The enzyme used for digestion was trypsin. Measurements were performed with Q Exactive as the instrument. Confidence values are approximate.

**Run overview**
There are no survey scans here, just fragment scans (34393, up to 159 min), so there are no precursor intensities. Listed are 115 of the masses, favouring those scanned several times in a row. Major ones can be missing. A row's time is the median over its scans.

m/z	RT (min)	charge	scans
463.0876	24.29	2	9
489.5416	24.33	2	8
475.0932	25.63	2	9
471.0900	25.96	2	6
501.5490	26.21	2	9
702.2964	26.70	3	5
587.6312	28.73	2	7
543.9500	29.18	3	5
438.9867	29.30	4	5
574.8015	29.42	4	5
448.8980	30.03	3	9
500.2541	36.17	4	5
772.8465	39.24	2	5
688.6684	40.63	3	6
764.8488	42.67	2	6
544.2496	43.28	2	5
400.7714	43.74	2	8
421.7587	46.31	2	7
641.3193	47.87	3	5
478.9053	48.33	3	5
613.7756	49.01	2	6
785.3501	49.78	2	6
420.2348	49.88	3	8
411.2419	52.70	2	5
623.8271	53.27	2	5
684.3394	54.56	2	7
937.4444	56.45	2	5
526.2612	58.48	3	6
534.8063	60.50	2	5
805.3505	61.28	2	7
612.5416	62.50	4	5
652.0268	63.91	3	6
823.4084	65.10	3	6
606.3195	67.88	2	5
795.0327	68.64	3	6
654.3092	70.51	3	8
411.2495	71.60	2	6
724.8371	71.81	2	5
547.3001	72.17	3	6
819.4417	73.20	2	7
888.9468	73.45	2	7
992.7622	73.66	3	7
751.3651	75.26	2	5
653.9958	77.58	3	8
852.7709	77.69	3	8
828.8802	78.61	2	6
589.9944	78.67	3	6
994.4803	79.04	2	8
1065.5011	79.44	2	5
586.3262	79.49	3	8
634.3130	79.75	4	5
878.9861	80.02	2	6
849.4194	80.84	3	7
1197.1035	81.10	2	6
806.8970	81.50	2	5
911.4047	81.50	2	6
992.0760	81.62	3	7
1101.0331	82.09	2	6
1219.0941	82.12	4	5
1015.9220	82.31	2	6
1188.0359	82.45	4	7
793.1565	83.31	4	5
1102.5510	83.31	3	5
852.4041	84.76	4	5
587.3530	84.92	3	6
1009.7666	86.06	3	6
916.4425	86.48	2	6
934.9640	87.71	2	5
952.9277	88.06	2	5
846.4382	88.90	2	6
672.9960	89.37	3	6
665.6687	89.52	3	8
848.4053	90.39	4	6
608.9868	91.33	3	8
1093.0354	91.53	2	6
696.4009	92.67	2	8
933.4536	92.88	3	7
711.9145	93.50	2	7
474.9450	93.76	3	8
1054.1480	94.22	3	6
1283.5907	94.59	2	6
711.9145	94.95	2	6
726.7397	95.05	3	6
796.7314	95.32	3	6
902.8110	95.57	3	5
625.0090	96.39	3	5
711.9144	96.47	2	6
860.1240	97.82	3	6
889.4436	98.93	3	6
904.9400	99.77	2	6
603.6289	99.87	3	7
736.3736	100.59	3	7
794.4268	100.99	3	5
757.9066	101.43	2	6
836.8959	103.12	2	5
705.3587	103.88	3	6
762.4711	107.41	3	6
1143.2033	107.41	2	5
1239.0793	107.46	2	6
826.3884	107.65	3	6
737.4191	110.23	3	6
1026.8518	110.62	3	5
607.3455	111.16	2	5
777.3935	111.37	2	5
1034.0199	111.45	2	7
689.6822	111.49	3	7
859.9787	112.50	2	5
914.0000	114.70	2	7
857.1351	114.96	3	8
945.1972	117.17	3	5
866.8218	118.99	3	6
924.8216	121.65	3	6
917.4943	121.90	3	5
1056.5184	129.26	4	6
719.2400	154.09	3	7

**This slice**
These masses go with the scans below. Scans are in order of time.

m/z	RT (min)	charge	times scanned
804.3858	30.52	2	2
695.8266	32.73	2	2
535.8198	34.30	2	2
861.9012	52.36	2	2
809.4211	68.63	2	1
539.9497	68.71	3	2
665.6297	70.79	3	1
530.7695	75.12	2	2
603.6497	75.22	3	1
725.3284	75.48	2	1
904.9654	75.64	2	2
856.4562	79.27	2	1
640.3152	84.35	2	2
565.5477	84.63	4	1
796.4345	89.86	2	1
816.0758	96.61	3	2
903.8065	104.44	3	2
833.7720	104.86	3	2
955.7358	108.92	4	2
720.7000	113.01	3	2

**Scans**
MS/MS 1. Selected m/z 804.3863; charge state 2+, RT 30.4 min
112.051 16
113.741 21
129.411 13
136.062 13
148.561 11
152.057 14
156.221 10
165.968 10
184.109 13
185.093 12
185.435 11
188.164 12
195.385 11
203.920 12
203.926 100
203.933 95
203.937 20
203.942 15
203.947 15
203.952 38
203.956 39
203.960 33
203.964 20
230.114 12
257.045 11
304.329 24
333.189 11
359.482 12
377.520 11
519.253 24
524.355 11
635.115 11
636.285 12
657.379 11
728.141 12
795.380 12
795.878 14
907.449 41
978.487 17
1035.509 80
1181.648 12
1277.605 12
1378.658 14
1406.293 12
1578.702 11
Hits: {"QTTNQGASTSLGEASR": "good"}
Annotated peaks:
| m/z | ion |
|---|---|
| 333.19 | y3 |
| 519.25 | y5 |
| 907.45 | y9 |
| 978.49 | y10 |
| 1035.51 | y11 |
| 1277.61 | y13 |
| 1378.66 | y14 |
| 230.11 | b2 |
| 795.38 | precursor-18^2 |
| 795.88 | precursor-17^2 |

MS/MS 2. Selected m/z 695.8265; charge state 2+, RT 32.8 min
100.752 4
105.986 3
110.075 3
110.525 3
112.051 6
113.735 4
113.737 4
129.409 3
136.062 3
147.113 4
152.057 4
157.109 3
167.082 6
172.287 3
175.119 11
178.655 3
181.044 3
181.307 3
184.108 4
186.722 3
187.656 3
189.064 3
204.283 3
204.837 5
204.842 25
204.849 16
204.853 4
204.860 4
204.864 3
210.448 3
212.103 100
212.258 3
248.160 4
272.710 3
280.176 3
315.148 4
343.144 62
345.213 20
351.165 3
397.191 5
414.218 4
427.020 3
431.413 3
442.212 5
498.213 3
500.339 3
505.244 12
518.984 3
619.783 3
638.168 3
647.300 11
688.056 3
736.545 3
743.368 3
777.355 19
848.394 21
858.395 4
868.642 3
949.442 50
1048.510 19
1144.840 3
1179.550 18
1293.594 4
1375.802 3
Hits: {"PNMVTAGQSC(cam)PTK": "firm"}
Annotated peaks:
| m/z | ion |
|---|---|
| 147.11 | y1 |
| 248.16 | y2 |
| 345.21 | y3 |
| 505.24 | y4 |
| 777.36 | y7 |
| 848.39 | y8 |
| 949.44 | y9 |
| 1048.51 | y10 |
| 1179.55 | y11 |
| 1293.59 | y12 |
| 647.30 | y12^2 |
| 212.10 | b2 |
| 343.14 | b3 |
| 442.21 | b4 |
| 184.11 | a2 |
| 315.15 | a3 |
| 414.22 | a4 |

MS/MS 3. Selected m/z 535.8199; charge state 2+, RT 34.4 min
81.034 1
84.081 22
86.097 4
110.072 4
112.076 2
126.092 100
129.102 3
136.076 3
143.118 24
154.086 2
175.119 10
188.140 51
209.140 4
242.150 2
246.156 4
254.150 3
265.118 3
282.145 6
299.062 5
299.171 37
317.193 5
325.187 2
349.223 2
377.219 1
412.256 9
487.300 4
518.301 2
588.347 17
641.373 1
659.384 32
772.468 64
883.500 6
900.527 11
Hits: {"IGAGLALDGKR": "tentative"}
Annotated peaks:
| m/z | ion |
|---|---|
| 175.12 | y1 |
| 588.35 | y5 |
| 659.38 | y6 |
| 772.47 | y7 |
| 900.53 | y9 |
| 242.15 | b3 |
| 299.17 | b4 |
| 412.26 | b5 |
| 641.37 | y6-18 |
| 883.50 | y9-17 |
| 143.12 | a2 |
| 84.08 | imm K-17 |
| 86.10 | imm L/I |

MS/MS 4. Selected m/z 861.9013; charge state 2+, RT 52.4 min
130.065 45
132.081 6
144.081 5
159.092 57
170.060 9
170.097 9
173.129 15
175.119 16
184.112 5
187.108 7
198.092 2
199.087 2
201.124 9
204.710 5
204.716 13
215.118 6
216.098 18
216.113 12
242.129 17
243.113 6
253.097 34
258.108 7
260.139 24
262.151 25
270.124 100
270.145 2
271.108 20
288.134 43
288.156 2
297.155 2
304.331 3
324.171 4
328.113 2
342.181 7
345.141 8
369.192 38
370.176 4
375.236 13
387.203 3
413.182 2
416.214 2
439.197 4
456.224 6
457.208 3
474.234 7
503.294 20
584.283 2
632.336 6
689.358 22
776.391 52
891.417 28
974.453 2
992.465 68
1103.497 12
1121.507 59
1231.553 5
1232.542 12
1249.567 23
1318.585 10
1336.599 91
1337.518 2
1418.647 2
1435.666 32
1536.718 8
Hits: {"WTVSQETDSGEQLSR": "firm"}
Annotated peaks:
| m/z | ion |
|---|---|
| 175.12 | y1 |
| 262.15 | y2 |
| 375.24 | y3 |
| 503.29 | y4 |
| 632.34 | y5 |
| 689.36 | y6 |
| 776.39 | y7 |
| 891.42 | y8 |
| 992.47 | y9 |
| 1121.51 | y10 |
| 1249.57 | y11 |
| 1336.60 | y12 |
| 1435.67 | y13 |
| 1536.72 | y14 |
| 288.13 | b2 |
| 387.20 | b3 |
| 474.23 | b4 |
| 974.45 | y9-18 |
| 1103.50 | y10-18 |
| 1231.55 | y11-18 |
| 1232.54 | y11-17 |
| 1318.59 | y12-18 |
| 1418.65 | y13-17 |
| 270.12 | b2-18 |
| 369.19 | b3-18 |
| 456.22 | b4-18 |
| 584.28 | b5-18 |
| 260.14 | a2 |
| 173.13 | internal TV-28 |
| 187.11 | internal VS |
| 201.12 | internal TV |
| 216.10 | internal SQ |
| 258.11 | internal QE |
| 270.15 | internal TVS-18 |
| 288.16 | internal TVS |
| 345.14 | internal SQE |
| 416.21 | internal TVSQ |
| 159.09 | imm W |

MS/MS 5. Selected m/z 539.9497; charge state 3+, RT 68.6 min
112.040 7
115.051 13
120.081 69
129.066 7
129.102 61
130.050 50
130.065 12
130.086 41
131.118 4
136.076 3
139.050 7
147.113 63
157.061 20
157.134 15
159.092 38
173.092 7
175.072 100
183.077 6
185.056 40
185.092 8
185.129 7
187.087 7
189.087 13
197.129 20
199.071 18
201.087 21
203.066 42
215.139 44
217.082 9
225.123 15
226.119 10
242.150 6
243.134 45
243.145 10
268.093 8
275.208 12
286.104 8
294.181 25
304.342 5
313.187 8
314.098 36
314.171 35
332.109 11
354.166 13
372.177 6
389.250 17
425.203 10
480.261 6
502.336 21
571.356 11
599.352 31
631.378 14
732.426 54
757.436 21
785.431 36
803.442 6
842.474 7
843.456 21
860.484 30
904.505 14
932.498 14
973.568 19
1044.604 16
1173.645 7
Hits: {"DSELEALQTELNKK": "firm"}
Annotated peaks:
| m/z | ion |
|---|---|
| 147.11 | y1 |
| 275.21 | y2 |
| 389.25 | y3 |
| 502.34 | y4 |
| 631.38 | y5 |
| 732.43 | y6 |
| 860.48 | y7 |
| 973.57 | y8 |
| 1044.60 | y9 |
| 1173.65 | y10 |
| 203.07 | b2 |
| 332.11 | b3 |
| 129.10 | y1-18 |
| 130.09 | y1-17 |
| 842.47 | y7-18 |
| 843.46 | y7-17 |
| 185.06 | b2-18 |
| 314.10 | b3-18 |
| 175.07 | a2 |
| 157.13 | internal AL-28 |
| 173.09 | internal EA-28 |
| 183.08 | internal EA-18 |
| 185.13 | internal AL |
| 189.09 | internal SE-28 |
| 199.07 | internal SE-18 |
| 201.09 | internal EA |
| 215.14 | internal EL-28 |
| 217.08 | internal SE |
| 225.12 | internal EL-18 |
| 242.15 | internal LQ |
| 243.13 | internal EL |
| 243.15 | internal NK |
| 313.19 | internal ALQ |
| 314.17 | internal LEA |
| 354.17 | internal ELE-18 |
| 372.18 | internal ELE |

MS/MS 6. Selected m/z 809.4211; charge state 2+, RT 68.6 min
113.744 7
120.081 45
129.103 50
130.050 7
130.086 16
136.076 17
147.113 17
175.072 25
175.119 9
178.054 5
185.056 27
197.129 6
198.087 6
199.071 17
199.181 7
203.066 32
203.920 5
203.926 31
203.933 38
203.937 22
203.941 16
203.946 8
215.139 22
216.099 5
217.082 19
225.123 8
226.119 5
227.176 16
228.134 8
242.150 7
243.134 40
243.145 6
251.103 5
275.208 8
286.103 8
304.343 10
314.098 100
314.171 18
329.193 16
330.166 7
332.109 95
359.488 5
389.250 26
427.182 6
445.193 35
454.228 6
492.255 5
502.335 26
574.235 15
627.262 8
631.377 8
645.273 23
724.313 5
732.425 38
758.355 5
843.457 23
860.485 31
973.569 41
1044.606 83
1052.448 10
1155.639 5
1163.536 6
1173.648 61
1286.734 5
The same neutral mass as scan 5, in a different charge state and at about the same time. The peaks in common include scan 5's y3, y4, y5, y6, y7, y8, y9 and y10.
Hits: {"DSELEALQTELNKK": "firm"}
Annotated peaks:
| m/z | ion |
|---|---|
| 147.11 | y1 |
| 275.21 | y2 |
| 389.25 | y3 |
| 502.34 | y4 |
| 631.38 | y5 |
| 732.43 | y6 |
| 860.49 | y7 |
| 973.57 | y8 |
| 1044.61 | y9 |
| 1173.65 | y10 |
| 1286.73 | y11 |
| 203.07 | b2 |
| 332.11 | b3 |
| 445.19 | b4 |
| 574.24 | b5 |
| 645.27 | b6 |
| 758.36 | b7 |
| 129.10 | y1-18 |
| 130.09 | y1-17 |
| 843.46 | y7-17 |
| 1155.64 | y10-18 |
| 185.06 | b2-18 |
| 314.10 | b3-18 |
| 427.18 | b4-18 |
| 627.26 | b6-18 |
| 175.07 | a2 |
| 199.07 | internal SE-18 |
| 215.14 | internal EL-28 |
| 217.08 | internal SE |
| 225.12 | internal EL-18 |
| 228.13 | internal LN |
| 242.15 | internal LQ |
| 243.13 | internal EL |
| 243.15 | internal NK |
| 314.17 | internal LEA |
| 330.17 | internal SEL |

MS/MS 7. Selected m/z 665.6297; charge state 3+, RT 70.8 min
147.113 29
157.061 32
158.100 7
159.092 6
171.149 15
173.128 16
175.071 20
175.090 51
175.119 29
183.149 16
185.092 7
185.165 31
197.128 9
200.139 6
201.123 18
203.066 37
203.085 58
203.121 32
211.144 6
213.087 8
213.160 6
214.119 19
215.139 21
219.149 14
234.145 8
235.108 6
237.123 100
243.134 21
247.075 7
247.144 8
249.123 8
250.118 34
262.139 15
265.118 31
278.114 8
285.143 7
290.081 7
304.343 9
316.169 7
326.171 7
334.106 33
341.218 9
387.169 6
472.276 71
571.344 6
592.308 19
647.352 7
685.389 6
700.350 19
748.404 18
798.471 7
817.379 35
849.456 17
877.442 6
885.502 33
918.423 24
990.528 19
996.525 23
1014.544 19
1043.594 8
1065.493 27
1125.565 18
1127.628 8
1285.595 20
Hits: {"SDMVNYC(cam)EFTRPFNSK": "firm"}
Annotated peaks:
| m/z | ion |
|---|---|
| 147.11 | y1 |
| 234.15 | y2 |
| 592.31 | y5 |
| 748.40 | y6 |
| 849.46 | y7 |
| 996.53 | y8 |
| 1125.57 | y9 |
| 1285.60 | y10 |
| 203.07 | b2 |
| 334.11 | b3 |
| 175.07 | a2 |
Probable second peptide in the scan: AMLESINVPLDK (2+), giving b2 203.09, y2 262.14, b3 316.17, y4 472.28, y5 571.34, y6 685.39, y7 798.47, y8 885.50, y9 1014.54, y10 1127.63

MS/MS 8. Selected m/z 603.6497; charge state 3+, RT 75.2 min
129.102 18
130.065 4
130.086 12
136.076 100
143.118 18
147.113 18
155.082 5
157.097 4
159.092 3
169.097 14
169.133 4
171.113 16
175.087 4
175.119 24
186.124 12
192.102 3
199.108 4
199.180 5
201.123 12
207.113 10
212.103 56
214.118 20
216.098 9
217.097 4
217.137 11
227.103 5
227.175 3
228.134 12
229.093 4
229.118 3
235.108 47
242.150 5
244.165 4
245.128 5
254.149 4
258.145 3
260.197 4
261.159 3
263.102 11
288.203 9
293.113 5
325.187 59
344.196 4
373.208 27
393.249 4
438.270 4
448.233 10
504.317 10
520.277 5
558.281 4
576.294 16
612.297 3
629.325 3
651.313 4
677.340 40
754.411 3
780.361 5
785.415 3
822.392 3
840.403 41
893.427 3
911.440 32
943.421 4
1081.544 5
Hits: {"VNNTSLVGLAYTQC(cam)LR": "firm"}
Annotated peaks:
| m/z | ion |
|---|---|
| 175.12 | y1 |
| 288.20 | y2 |
| 448.23 | y3 |
| 576.29 | y4 |
| 677.34 | y5 |
| 840.40 | y6 |
| 911.44 | y7 |
| 1081.54 | y9 |
| 214.12 | b2 |
| 629.33 | b6 |
| 785.42 | b8 |
| 558.28 | y4-18 |
| 822.39 | y6-18 |
| 893.43 | y7-18 |
| 612.30 | b6-17 |
| 186.12 | a2 |
| 129.10 | internal VG-28 |
| 143.12 | internal GL-28 |
| 157.10 | internal VG |
| 171.11 | internal GL |
| 201.12 | internal SL |
| 207.11 | internal AY-28 |
| 216.10 | internal NT |
| 229.09 | internal NN |
| 235.11 | internal AY |
| 242.15 | internal GLA |
| 136.08 | imm Y |
Probable second peptide in the scan: DFYEMFPEK (2+), giving y1 147.11, b2 263.10, y3 373.21, y4 520.28, y5 651.31, y6 780.36, y7 943.42

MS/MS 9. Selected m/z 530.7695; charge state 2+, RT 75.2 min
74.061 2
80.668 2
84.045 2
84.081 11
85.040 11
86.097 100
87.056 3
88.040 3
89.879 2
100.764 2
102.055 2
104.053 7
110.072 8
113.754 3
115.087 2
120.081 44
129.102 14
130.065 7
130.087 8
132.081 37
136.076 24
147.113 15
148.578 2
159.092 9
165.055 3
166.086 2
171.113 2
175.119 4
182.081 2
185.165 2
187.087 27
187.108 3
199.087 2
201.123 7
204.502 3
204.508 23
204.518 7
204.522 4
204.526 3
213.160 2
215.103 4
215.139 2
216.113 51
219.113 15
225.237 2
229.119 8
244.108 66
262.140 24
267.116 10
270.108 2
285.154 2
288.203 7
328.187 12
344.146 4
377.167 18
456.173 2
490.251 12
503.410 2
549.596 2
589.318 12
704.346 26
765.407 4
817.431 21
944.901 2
Hits: {"GWIDVIDDK": "firm"}
Annotated peaks:
| m/z | ion |
|---|---|
| 147.11 | y1 |
| 262.14 | y2 |
| 377.17 | y3 |
| 490.25 | y4 |
| 589.32 | y5 |
| 704.35 | y6 |
| 817.43 | y7 |
| 244.11 | b2 |
| 129.10 | y1-18 |
| 130.09 | y1-17 |
| 216.11 | a2 |
| 185.17 | internal VI-28 |
| 187.11 | internal DV-28 |
| 201.12 | internal ID-28 |
| 213.16 | internal VI |
| 215.10 | internal DV |
| 229.12 | internal ID |
| 328.19 | internal IDV |
| 344.15 | internal IDD |
| 84.08 | imm K-17 |
| 86.10 | imm L/I |
| 88.04 | imm D |
| 159.09 | imm W |

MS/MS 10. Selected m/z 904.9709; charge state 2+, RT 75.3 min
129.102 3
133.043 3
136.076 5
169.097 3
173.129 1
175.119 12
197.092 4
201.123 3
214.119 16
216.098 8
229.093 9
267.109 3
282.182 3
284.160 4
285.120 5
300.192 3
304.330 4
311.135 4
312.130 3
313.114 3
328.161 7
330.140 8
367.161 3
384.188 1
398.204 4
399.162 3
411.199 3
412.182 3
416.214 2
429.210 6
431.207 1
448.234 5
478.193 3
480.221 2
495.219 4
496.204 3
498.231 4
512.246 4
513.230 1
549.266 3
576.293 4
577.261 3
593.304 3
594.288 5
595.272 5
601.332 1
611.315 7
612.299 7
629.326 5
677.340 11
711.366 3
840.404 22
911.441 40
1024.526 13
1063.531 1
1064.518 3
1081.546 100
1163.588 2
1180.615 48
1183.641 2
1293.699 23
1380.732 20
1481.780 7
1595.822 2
The same neutral mass as scan 8, at another charge and at about the same time. Shared peaks include scan 8's b6, y1, y3, y4, y5, y6, y7 and y9.
Hits: {"VNNTSLVGLAYTQC(cam)LR": "firm"}
Annotated peaks:
| m/z | ion |
|---|---|
| 175.12 | y1 |
| 448.23 | y3 |
| 576.29 | y4 |
| 677.34 | y5 |
| 840.40 | y6 |
| 911.44 | y7 |
| 1024.53 | y8 |
| 1081.55 | y9 |
| 1180.62 | y10 |
| 1293.70 | y11 |
| 1380.73 | y12 |
| 1481.78 | y13 |
| 1595.82 | y14 |
| 214.12 | b2 |
| 328.16 | b3 |
| 429.21 | b4 |
| 629.33 | b6 |
| 431.21 | y3-17 |
| 1063.53 | y9-18 |
| 1064.52 | y9-17 |
| 1163.59 | y10-17 |
| 197.09 | b2-17 |
| 311.14 | b3-17 |
| 411.20 | b4-18 |
| 412.18 | b4-17 |
| 498.23 | b5-18 |
| 611.32 | b6-18 |
| 612.30 | b6-17 |
| 711.37 | b7-17 |
| 601.33 | a6 |
| 173.13 | internal SL-28 |
| 201.12 | internal SL |
| 216.10 | internal NT |
| 229.09 | internal NN |
| 282.18 | internal SLV-18 |
| 300.19 | internal SLV |
| 312.13 | internal NNT-18 |
| 330.14 | internal NNT |
| 416.21 | internal NTSL |
| 133.04 | imm C(cam) |
| 136.08 | imm Y |

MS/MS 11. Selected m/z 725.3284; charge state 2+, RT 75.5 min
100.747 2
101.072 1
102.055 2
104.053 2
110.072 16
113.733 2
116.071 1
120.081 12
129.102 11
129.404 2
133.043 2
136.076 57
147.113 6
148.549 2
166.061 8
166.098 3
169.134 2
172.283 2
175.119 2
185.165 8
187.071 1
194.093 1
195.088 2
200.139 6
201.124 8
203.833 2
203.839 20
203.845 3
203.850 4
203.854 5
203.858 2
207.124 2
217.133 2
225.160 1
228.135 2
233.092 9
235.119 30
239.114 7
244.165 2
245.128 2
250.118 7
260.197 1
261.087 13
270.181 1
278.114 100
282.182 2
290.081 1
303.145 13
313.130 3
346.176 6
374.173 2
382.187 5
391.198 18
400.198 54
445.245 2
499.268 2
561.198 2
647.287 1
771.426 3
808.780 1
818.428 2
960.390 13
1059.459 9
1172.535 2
Hits: {"YNIVGC(cam)EDVPHF": "firm"}
Annotated peaks:
| m/z | ion |
|---|---|
| 303.15 | y2 |
| 400.20 | y3 |
| 499.27 | y4 |
| 960.39 | y8 |
| 1059.46 | y9 |
| 1172.54 | y10 |
| 278.11 | b2 |
| 391.20 | b3 |
| 382.19 | y3-18 |
| 261.09 | b2-17 |
| 374.17 | b3-17 |
| 250.12 | a2 |
| 200.14 | internal NI-28 |
| 207.12 | internal PH-28 |
| 228.14 | internal NI |
| 235.12 | internal PH |
| 270.18 | internal IVG |
| 290.08 | internal C(cam)E |
| 102.06 | imm E |
| 110.07 | imm H |
| 120.08 | imm F |
| 133.04 | imm C(cam) |
| 136.08 | imm Y |

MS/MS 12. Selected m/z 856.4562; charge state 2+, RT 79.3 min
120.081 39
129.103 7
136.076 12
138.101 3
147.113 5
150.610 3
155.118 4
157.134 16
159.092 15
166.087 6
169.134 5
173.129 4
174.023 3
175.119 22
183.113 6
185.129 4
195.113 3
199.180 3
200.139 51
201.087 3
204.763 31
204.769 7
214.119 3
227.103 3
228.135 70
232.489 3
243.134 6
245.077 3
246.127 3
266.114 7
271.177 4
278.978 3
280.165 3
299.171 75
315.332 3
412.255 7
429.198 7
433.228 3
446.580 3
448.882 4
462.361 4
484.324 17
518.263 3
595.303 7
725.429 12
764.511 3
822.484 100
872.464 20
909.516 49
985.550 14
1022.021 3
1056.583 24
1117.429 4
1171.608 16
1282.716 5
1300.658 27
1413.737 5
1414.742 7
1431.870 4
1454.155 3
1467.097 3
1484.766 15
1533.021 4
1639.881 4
Hits: {"NIAIEDFSPPGSPVIR": "firm"}
Annotated peaks:
| m/z | ion |
|---|---|
| 175.12 | y1 |
| 484.32 | y4 |
| 725.43 | y7 |
| 822.48 | y8 |
| 909.52 | y9 |
| 1056.58 | y10 |
| 1171.61 | y11 |
| 1300.66 | y12 |
| 1413.74 | y13 |
| 1484.77 | y14 |
| 228.14 | b2 |
| 299.17 | b3 |
| 412.26 | b4 |
| 200.14 | a2 |
| 271.18 | a3 |
| 157.13 | internal IA-28 |
| 185.13 | internal IA |
| 195.11 | internal PP |
| 243.13 | internal IE |
| 245.08 | internal ED |
| 429.20 | internal AIED |
| 120.08 | imm F |
| 1414.74 | y13 13C |

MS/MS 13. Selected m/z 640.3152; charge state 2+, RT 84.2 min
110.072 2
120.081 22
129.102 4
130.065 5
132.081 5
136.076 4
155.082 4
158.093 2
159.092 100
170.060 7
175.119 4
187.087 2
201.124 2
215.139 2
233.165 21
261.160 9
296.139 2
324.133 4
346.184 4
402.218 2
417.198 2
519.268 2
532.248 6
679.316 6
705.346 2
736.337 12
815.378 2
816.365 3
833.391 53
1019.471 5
Hits: {"FLWPGFGENGR": "firm"}
Annotated peaks:
| m/z | ion |
|---|---|
| 175.12 | y1 |
| 346.18 | y3 |
| 532.25 | y5 |
| 679.32 | y6 |
| 736.34 | y7 |
| 833.39 | y8 |
| 417.20 | y8^2 |
| 1019.47 | y9 |
| 261.16 | b2 |
| 158.09 | y1-17 |
| 815.38 | y8-18 |
| 816.37 | y8-17 |
| 233.17 | a2 |
| 155.08 | internal PG |
| 120.08 | imm F |
| 159.09 | imm W |

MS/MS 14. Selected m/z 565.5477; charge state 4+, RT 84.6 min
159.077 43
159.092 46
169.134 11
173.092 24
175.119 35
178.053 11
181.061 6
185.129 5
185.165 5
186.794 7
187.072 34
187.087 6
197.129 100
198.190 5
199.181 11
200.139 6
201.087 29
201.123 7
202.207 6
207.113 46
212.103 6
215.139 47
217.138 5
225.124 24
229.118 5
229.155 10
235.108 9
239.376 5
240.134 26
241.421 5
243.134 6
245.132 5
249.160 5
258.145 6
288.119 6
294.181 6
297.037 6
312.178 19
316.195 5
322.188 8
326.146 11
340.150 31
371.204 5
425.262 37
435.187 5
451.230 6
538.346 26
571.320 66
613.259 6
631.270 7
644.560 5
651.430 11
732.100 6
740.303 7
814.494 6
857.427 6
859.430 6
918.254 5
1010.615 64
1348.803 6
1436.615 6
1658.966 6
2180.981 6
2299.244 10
Hits: {"EIDAESFAEEKPVYLLLHR": "good"}
Annotated peaks:
| m/z | ion |
|---|---|
| 175.12 | y1 |
| 312.18 | y2 |
| 425.26 | y3 |
| 538.35 | y4 |
| 651.43 | y5 |
| 814.49 | y6 |
| 1010.62 | y8 |
| 243.13 | b2 |
| 225.12 | b2-18 |
| 340.15 | b3-18 |
| 215.14 | a2 |
| 288.12 | internal AES |
| 435.19 | internal AESF |

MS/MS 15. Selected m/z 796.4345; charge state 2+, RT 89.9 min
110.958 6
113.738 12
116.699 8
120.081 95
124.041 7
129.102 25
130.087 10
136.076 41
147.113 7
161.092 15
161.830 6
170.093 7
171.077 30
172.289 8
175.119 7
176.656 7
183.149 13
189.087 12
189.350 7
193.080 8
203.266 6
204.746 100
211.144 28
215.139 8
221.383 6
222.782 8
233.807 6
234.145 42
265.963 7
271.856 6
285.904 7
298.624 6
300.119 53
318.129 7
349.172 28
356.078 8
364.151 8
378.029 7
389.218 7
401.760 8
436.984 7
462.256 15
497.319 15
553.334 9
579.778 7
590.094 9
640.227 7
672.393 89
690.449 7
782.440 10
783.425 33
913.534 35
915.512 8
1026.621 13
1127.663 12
Hits: {"TSEFTILQPIIDSK": "firm"}
Annotated peaks:
| m/z | ion |
|---|---|
| 147.11 | y1 |
| 234.15 | y2 |
| 349.17 | y3 |
| 462.26 | y4 |
| 672.39 | y6 |
| 913.53 | y8 |
| 1026.62 | y9 |
| 1127.66 | y10 |
| 189.09 | b2 |
| 318.13 | b3 |
| 129.10 | y1-18 |
| 130.09 | y1-17 |
| 782.44 | y7-18 |
| 783.43 | y7-17 |
| 171.08 | b2-18 |
| 300.12 | b3-18 |
| 161.09 | a2 |
| 183.15 | internal PI-28 |
| 211.14 | internal PI |
| 215.14 | internal TI |
| 364.15 | internal SEF |
| 120.08 | imm F |

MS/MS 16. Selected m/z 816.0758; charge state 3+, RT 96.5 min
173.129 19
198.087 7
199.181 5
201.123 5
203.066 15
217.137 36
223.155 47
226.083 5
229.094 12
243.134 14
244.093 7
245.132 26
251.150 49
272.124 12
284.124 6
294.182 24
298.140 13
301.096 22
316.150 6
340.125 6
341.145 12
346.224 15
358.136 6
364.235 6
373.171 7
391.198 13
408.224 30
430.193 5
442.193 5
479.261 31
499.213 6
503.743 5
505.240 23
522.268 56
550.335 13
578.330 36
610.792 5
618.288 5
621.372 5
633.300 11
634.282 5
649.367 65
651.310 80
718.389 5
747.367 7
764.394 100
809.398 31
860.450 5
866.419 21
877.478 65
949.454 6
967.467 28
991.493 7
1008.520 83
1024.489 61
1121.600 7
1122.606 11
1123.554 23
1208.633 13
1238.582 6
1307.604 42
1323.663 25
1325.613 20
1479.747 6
Hits: {"HILDVAC(cam)GTGVDSIMLLENNFK": "firm"}
Annotated peaks:
| m/z | ion |
|---|---|
| 294.18 | y2 |
| 408.22 | y3 |
| 522.27 | y4 |
| 651.31 | y5 |
| 764.39 | y6 |
| 877.48 | y7 |
| 1008.52 | y8 |
| 1121.60 | y9 |
| 1208.63 | y10 |
| 1323.66 | y11 |
| 1479.75 | y13 |
| 251.15 | b2 |
| 364.24 | b3 |
| 479.26 | b4 |
| 578.33 | b5 |
| 649.37 | b6 |
| 809.40 | b7 |
| 866.42 | b8 |
| 967.47 | b9 |
| 1024.49 | b10 |
| 1123.55 | b11 |
| 1238.58 | b12 |
| 1325.61 | b13 |
| 391.20 | y3-17 |
| 505.24 | y4-17 |
| 633.30 | y5-18 |
| 634.28 | y5-17 |
| 747.37 | y6-17 |
| 860.45 | y7-17 |
| 991.49 | y8-17 |
| 346.22 | b3-18 |
| 949.45 | b9-18 |
| 503.74 | b10-18^2 |
| 610.79 | b12-18^2 |
| 1307.60 | b13-18 |
| 223.16 | a2 |
| 550.34 | a5 |
| 621.37 | a6 |
| 173.13 | internal SI-28 |
| 201.12 | internal SI |
| 203.07 | internal DS |
| 217.14 | internal IM-28 |
| 226.08 | internal EN-18 |
| 229.09 | internal NN |
| 243.13 | internal LE |
| 244.09 | internal EN |
| 245.13 | internal IM |
| 272.12 | internal GVD |
| 298.14 | internal DSI-18 |
| 316.15 | internal DSI |
| 340.13 | internal ENN-18 |
| 358.14 | internal ENN |
| 373.17 | internal TGVD |

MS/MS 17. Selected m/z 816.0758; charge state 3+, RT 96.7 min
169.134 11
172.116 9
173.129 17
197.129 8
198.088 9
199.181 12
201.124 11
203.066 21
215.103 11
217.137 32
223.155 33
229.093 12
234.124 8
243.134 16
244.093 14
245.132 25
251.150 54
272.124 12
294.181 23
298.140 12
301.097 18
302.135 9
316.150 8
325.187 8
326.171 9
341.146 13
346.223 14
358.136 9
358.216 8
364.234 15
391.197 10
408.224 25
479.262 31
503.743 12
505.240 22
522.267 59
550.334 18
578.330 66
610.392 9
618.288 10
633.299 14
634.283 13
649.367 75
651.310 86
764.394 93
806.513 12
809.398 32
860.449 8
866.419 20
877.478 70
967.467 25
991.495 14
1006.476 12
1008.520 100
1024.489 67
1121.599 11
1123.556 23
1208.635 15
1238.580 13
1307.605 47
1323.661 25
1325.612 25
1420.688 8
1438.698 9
The same precursor as scan 16 and at about the same time. The peaks in common include that scan's y4, y5, y6, y7, y8, y9, y10 and y11.
Hits: {"HILDVAC(cam)GTGVDSIMLLENNFK": "firm"}
Annotated peaks:
| m/z | ion |
|---|---|
| 294.18 | y2 |
| 408.22 | y3 |
| 522.27 | y4 |
| 651.31 | y5 |
| 764.39 | y6 |
| 877.48 | y7 |
| 1008.52 | y8 |
| 1121.60 | y9 |
| 1208.64 | y10 |
| 1323.66 | y11 |
| 251.15 | b2 |
| 364.23 | b3 |
| 479.26 | b4 |
| 578.33 | b5 |
| 649.37 | b6 |
| 325.19 | b6^2 |
| 809.40 | b7 |
| 866.42 | b8 |
| 967.47 | b9 |
| 1024.49 | b10 |
| 1123.56 | b11 |
| 1238.58 | b12 |
| 1325.61 | b13 |
| 1438.70 | b14 |
| 391.20 | y3-17 |
| 505.24 | y4-17 |
| 633.30 | y5-18 |
| 634.28 | y5-17 |
| 860.45 | y7-17 |
| 991.50 | y8-17 |
| 346.22 | b3-18 |
| 1006.48 | b10-18 |
| 503.74 | b10-18^2 |
| 1307.61 | b13-18 |
| 1420.69 | b14-18 |
| 223.16 | a2 |
| 550.33 | a5 |
| 173.13 | internal SI-28 |
| 201.12 | internal SI |
| 203.07 | internal DS |
| 215.10 | internal DV |
| 217.14 | internal IM-28 |
| 229.09 | internal NN |
| 243.13 | internal LE |
| 244.09 | internal EN |
| 245.13 | internal IM |
| 272.12 | internal GVD |
| 298.14 | internal DSI-18 |
| 302.14 | internal VDS |
| 316.15 | internal DSI |
| 358.14 | internal ENN |
| 358.22 | internal IML |

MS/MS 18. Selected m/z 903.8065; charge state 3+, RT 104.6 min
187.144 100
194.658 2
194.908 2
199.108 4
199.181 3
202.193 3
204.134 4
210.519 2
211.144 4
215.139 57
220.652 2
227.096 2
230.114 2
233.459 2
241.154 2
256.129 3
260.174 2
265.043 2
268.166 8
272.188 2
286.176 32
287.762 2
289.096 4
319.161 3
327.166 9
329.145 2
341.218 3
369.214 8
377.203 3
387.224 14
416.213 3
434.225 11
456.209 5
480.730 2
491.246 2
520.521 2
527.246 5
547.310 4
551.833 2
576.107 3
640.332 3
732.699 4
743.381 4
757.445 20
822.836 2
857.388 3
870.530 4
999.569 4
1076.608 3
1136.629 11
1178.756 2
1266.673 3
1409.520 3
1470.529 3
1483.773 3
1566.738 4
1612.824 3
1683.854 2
Hits: {"TLATPTQEALAEAFEHELPLLGTEK": "firm"}
Annotated peaks:
| m/z | ion |
|---|---|
| 377.20 | y3 |
| 434.23 | y4 |
| 547.31 | y5 |
| 757.45 | y7 |
| 870.53 | y8 |
| 999.57 | y9 |
| 1136.63 | y10 |
| 1483.77 | y13 |
| 1612.82 | y14 |
| 1683.85 | y15 |
| 215.14 | b2 |
| 286.18 | b3 |
| 387.22 | b4 |
| 416.21 | y4-18 |
| 268.17 | b3-18 |
| 369.21 | b4-18 |
| 187.14 | a2 |
| 199.11 | internal TP |
| 211.14 | internal LP |
| 230.11 | internal TQ |
| 327.17 | internal PTQ |
| 329.15 | internal QEA |
| 456.21 | internal PTQE |
| 527.25 | internal PTQEA |
| 640.33 | internal PTQEAL |

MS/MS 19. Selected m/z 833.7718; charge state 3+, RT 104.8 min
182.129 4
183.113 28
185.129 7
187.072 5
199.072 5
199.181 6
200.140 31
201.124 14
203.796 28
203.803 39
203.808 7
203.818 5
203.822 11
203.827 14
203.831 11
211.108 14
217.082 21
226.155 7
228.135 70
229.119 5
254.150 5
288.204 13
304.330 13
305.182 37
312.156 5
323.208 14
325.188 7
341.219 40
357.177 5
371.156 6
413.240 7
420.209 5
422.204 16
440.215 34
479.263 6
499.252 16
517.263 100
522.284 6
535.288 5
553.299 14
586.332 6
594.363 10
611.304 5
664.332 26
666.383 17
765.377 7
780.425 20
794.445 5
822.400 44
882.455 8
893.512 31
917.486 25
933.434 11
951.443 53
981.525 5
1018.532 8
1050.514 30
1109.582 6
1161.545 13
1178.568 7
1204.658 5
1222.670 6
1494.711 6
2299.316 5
Hits: {"QVLPGVADLISEVQVEGTFPDGTK": "firm"}
Annotated peaks:
| m/z | ion |
|---|---|
| 305.18 | y3 |
| 420.21 | y4 |
| 517.26 | y5 |
| 664.33 | y6 |
| 765.38 | y7 |
| 822.40 | y8 |
| 951.44 | y9 |
| 1050.51 | y10 |
| 1178.57 | y11 |
| 228.14 | b2 |
| 341.22 | b3 |
| 594.36 | b6 |
| 780.43 | b8 |
| 893.51 | b9 |
| 1222.67 | b12 |
| 499.25 | y5-18 |
| 933.43 | y9-18 |
| 1161.55 | y11-17 |
| 211.11 | b2-17 |
| 323.21 | b3-18 |
| 1204.66 | b12-18 |
| 200.14 | a2 |
| 183.11 | internal IS-18 |
| 187.07 | internal AD |
| 199.07 | internal SE-18 |
| 201.12 | internal IS |
| 217.08 | internal SE |
| 229.12 | internal DL |
| 254.15 | internal PGV |
| 325.19 | internal PGVA |
| 357.18 | internal EVQ |
| 371.16 | internal PDGT |
| 413.24 | internal ADLI |
| 440.22 | internal PGVAD |
| 553.30 | internal PGVADL |

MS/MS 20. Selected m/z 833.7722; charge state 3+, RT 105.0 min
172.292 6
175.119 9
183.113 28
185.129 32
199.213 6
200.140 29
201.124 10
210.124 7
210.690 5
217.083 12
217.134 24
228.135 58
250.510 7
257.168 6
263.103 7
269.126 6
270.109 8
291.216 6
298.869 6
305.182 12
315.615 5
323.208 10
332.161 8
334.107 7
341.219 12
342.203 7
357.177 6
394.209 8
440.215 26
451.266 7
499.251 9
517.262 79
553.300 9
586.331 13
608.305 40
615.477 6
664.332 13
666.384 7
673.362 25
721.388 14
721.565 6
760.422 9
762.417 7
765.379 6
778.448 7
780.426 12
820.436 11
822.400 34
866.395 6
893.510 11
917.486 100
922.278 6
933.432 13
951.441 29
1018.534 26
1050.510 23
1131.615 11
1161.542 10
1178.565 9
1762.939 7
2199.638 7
The same precursor as scan 19 and at about the same time. Shared peaks include that scan's y3, y5, y6, y7, y8, y9, y10 and y11.
Hits: {"QVLPGVADLISEVQVEGTFPDGTK": "firm"}
Annotated peaks:
| m/z | ion |
|---|---|
| 305.18 | y3 |
| 517.26 | y5 |
| 664.33 | y6 |
| 765.38 | y7 |
| 822.40 | y8 |
| 951.44 | y9 |
| 1050.51 | y10 |
| 1178.57 | y11 |
| 228.14 | b2 |
| 341.22 | b3 |
| 780.43 | b8 |
| 893.51 | b9 |
| 499.25 | y5-18 |
| 933.43 | y9-18 |
| 1161.54 | y11-17 |
| 210.12 | b2-18 |
| 323.21 | b3-18 |
| 762.42 | b8-18 |
| 200.14 | a2 |
| 183.11 | internal IS-18 |
| 201.12 | internal IS |
| 217.08 | internal SE |
| 270.11 | internal PDG |
| 342.20 | internal DLI |
| 357.18 | internal EVQ |
| 440.22 | internal PGVAD |
| 553.30 | internal PGVADL |

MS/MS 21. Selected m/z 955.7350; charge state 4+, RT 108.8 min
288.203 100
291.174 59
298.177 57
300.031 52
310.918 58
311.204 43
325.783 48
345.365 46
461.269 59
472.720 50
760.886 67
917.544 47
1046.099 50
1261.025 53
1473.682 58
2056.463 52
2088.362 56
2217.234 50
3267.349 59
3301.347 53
Hits: no reliable match

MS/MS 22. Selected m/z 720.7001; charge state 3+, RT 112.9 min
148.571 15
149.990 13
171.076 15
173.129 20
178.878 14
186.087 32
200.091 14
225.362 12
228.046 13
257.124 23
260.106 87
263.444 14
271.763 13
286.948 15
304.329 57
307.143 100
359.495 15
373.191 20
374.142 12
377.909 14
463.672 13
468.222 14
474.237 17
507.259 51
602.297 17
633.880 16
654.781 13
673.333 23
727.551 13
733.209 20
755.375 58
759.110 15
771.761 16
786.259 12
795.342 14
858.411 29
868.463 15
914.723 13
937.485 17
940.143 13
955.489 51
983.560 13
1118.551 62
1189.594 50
Hits: {"VC(cam)ITGAAGQIAYSLFTSIC(cam)K": "firm"}
Annotated peaks:
| m/z | ion |
|---|---|
| 307.14 | y2 |
| 507.26 | y4 |
| 755.38 | y6 |
| 868.46 | y7 |
| 955.49 | y8 |
| 1118.55 | y9 |
| 1189.59 | y10 |
| 260.11 | b2 |
| 373.19 | b3 |
| 474.24 | b4 |
| 602.30 | b6 |
| 673.33 | b7 |
| 858.41 | b9 |
| 937.49 | y8-18 |
| 186.09 | internal GQ |
| 257.12 | internal AGQ |

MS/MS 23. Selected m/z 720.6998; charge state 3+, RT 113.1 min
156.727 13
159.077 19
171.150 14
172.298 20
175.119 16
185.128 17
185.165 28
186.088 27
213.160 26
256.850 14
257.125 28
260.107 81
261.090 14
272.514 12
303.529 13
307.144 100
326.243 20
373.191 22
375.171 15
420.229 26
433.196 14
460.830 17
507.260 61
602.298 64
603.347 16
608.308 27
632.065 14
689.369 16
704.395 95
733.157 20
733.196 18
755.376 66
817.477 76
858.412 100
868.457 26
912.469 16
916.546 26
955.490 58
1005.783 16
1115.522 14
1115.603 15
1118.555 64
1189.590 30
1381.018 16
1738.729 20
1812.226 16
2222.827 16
The same precursor as scan 22 and at about the same time. Shared peaks include scan 22's b9, y2, y4, y6, y7, y8, y9 and y10.
Hits: {"VC(cam)ITGAAGQIAYSLFTSIC(cam)K": "firm"}
Annotated peaks:
| m/z | ion |
|---|---|
| 307.14 | y2 |
| 420.23 | y3 |
| 507.26 | y4 |
| 608.31 | y5 |
| 755.38 | y6 |
| 868.46 | y7 |
| 955.49 | y8 |
| 1118.56 | y9 |
| 1189.59 | y10 |
| 260.11 | b2 |
| 373.19 | b3 |
| 602.30 | b6 |
| 858.41 | b9 |
| 159.08 | internal TG |
| 185.13 | internal IA |
| 186.09 | internal GQ |
| 257.13 | internal AGQ |
| 375.17 | internal C(cam)IT |

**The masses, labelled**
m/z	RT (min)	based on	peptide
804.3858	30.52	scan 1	QTTNQGASTSLGEASR
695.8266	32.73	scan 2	PNMVTAGQSC(cam)PTK
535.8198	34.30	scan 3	IGAGLALDGKR (uncertain)
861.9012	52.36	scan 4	WTVSQETDSGEQLSR
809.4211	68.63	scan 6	DSELEALQTELNKK
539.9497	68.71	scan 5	DSELEALQTELNKK
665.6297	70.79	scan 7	SDMVNYC(cam)EFTRPFNSK
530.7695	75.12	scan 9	GWIDVIDDK
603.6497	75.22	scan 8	VNNTSLVGLAYTQC(cam)LR
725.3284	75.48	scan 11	YNIVGC(cam)EDVPHF
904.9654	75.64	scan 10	VNNTSLVGLAYTQC(cam)LR
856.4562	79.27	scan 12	NIAIEDFSPPGSPVIR
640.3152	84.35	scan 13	FLWPGFGENGR
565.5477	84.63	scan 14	EIDAESFAEEKPVYLLLHR
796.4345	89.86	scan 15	TSEFTILQPIIDSK
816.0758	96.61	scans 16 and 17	HILDVAC(cam)GTGVDSIMLLENNFK
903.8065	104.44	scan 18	TLATPTQEALAEAFEHELPLLGTEK
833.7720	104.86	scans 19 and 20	QVLPGVADLISEVQVEGTFPDGTK
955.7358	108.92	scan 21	not assigned
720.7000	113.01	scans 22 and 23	VC(cam)ITGAAGQIAYSLFTSIC(cam)K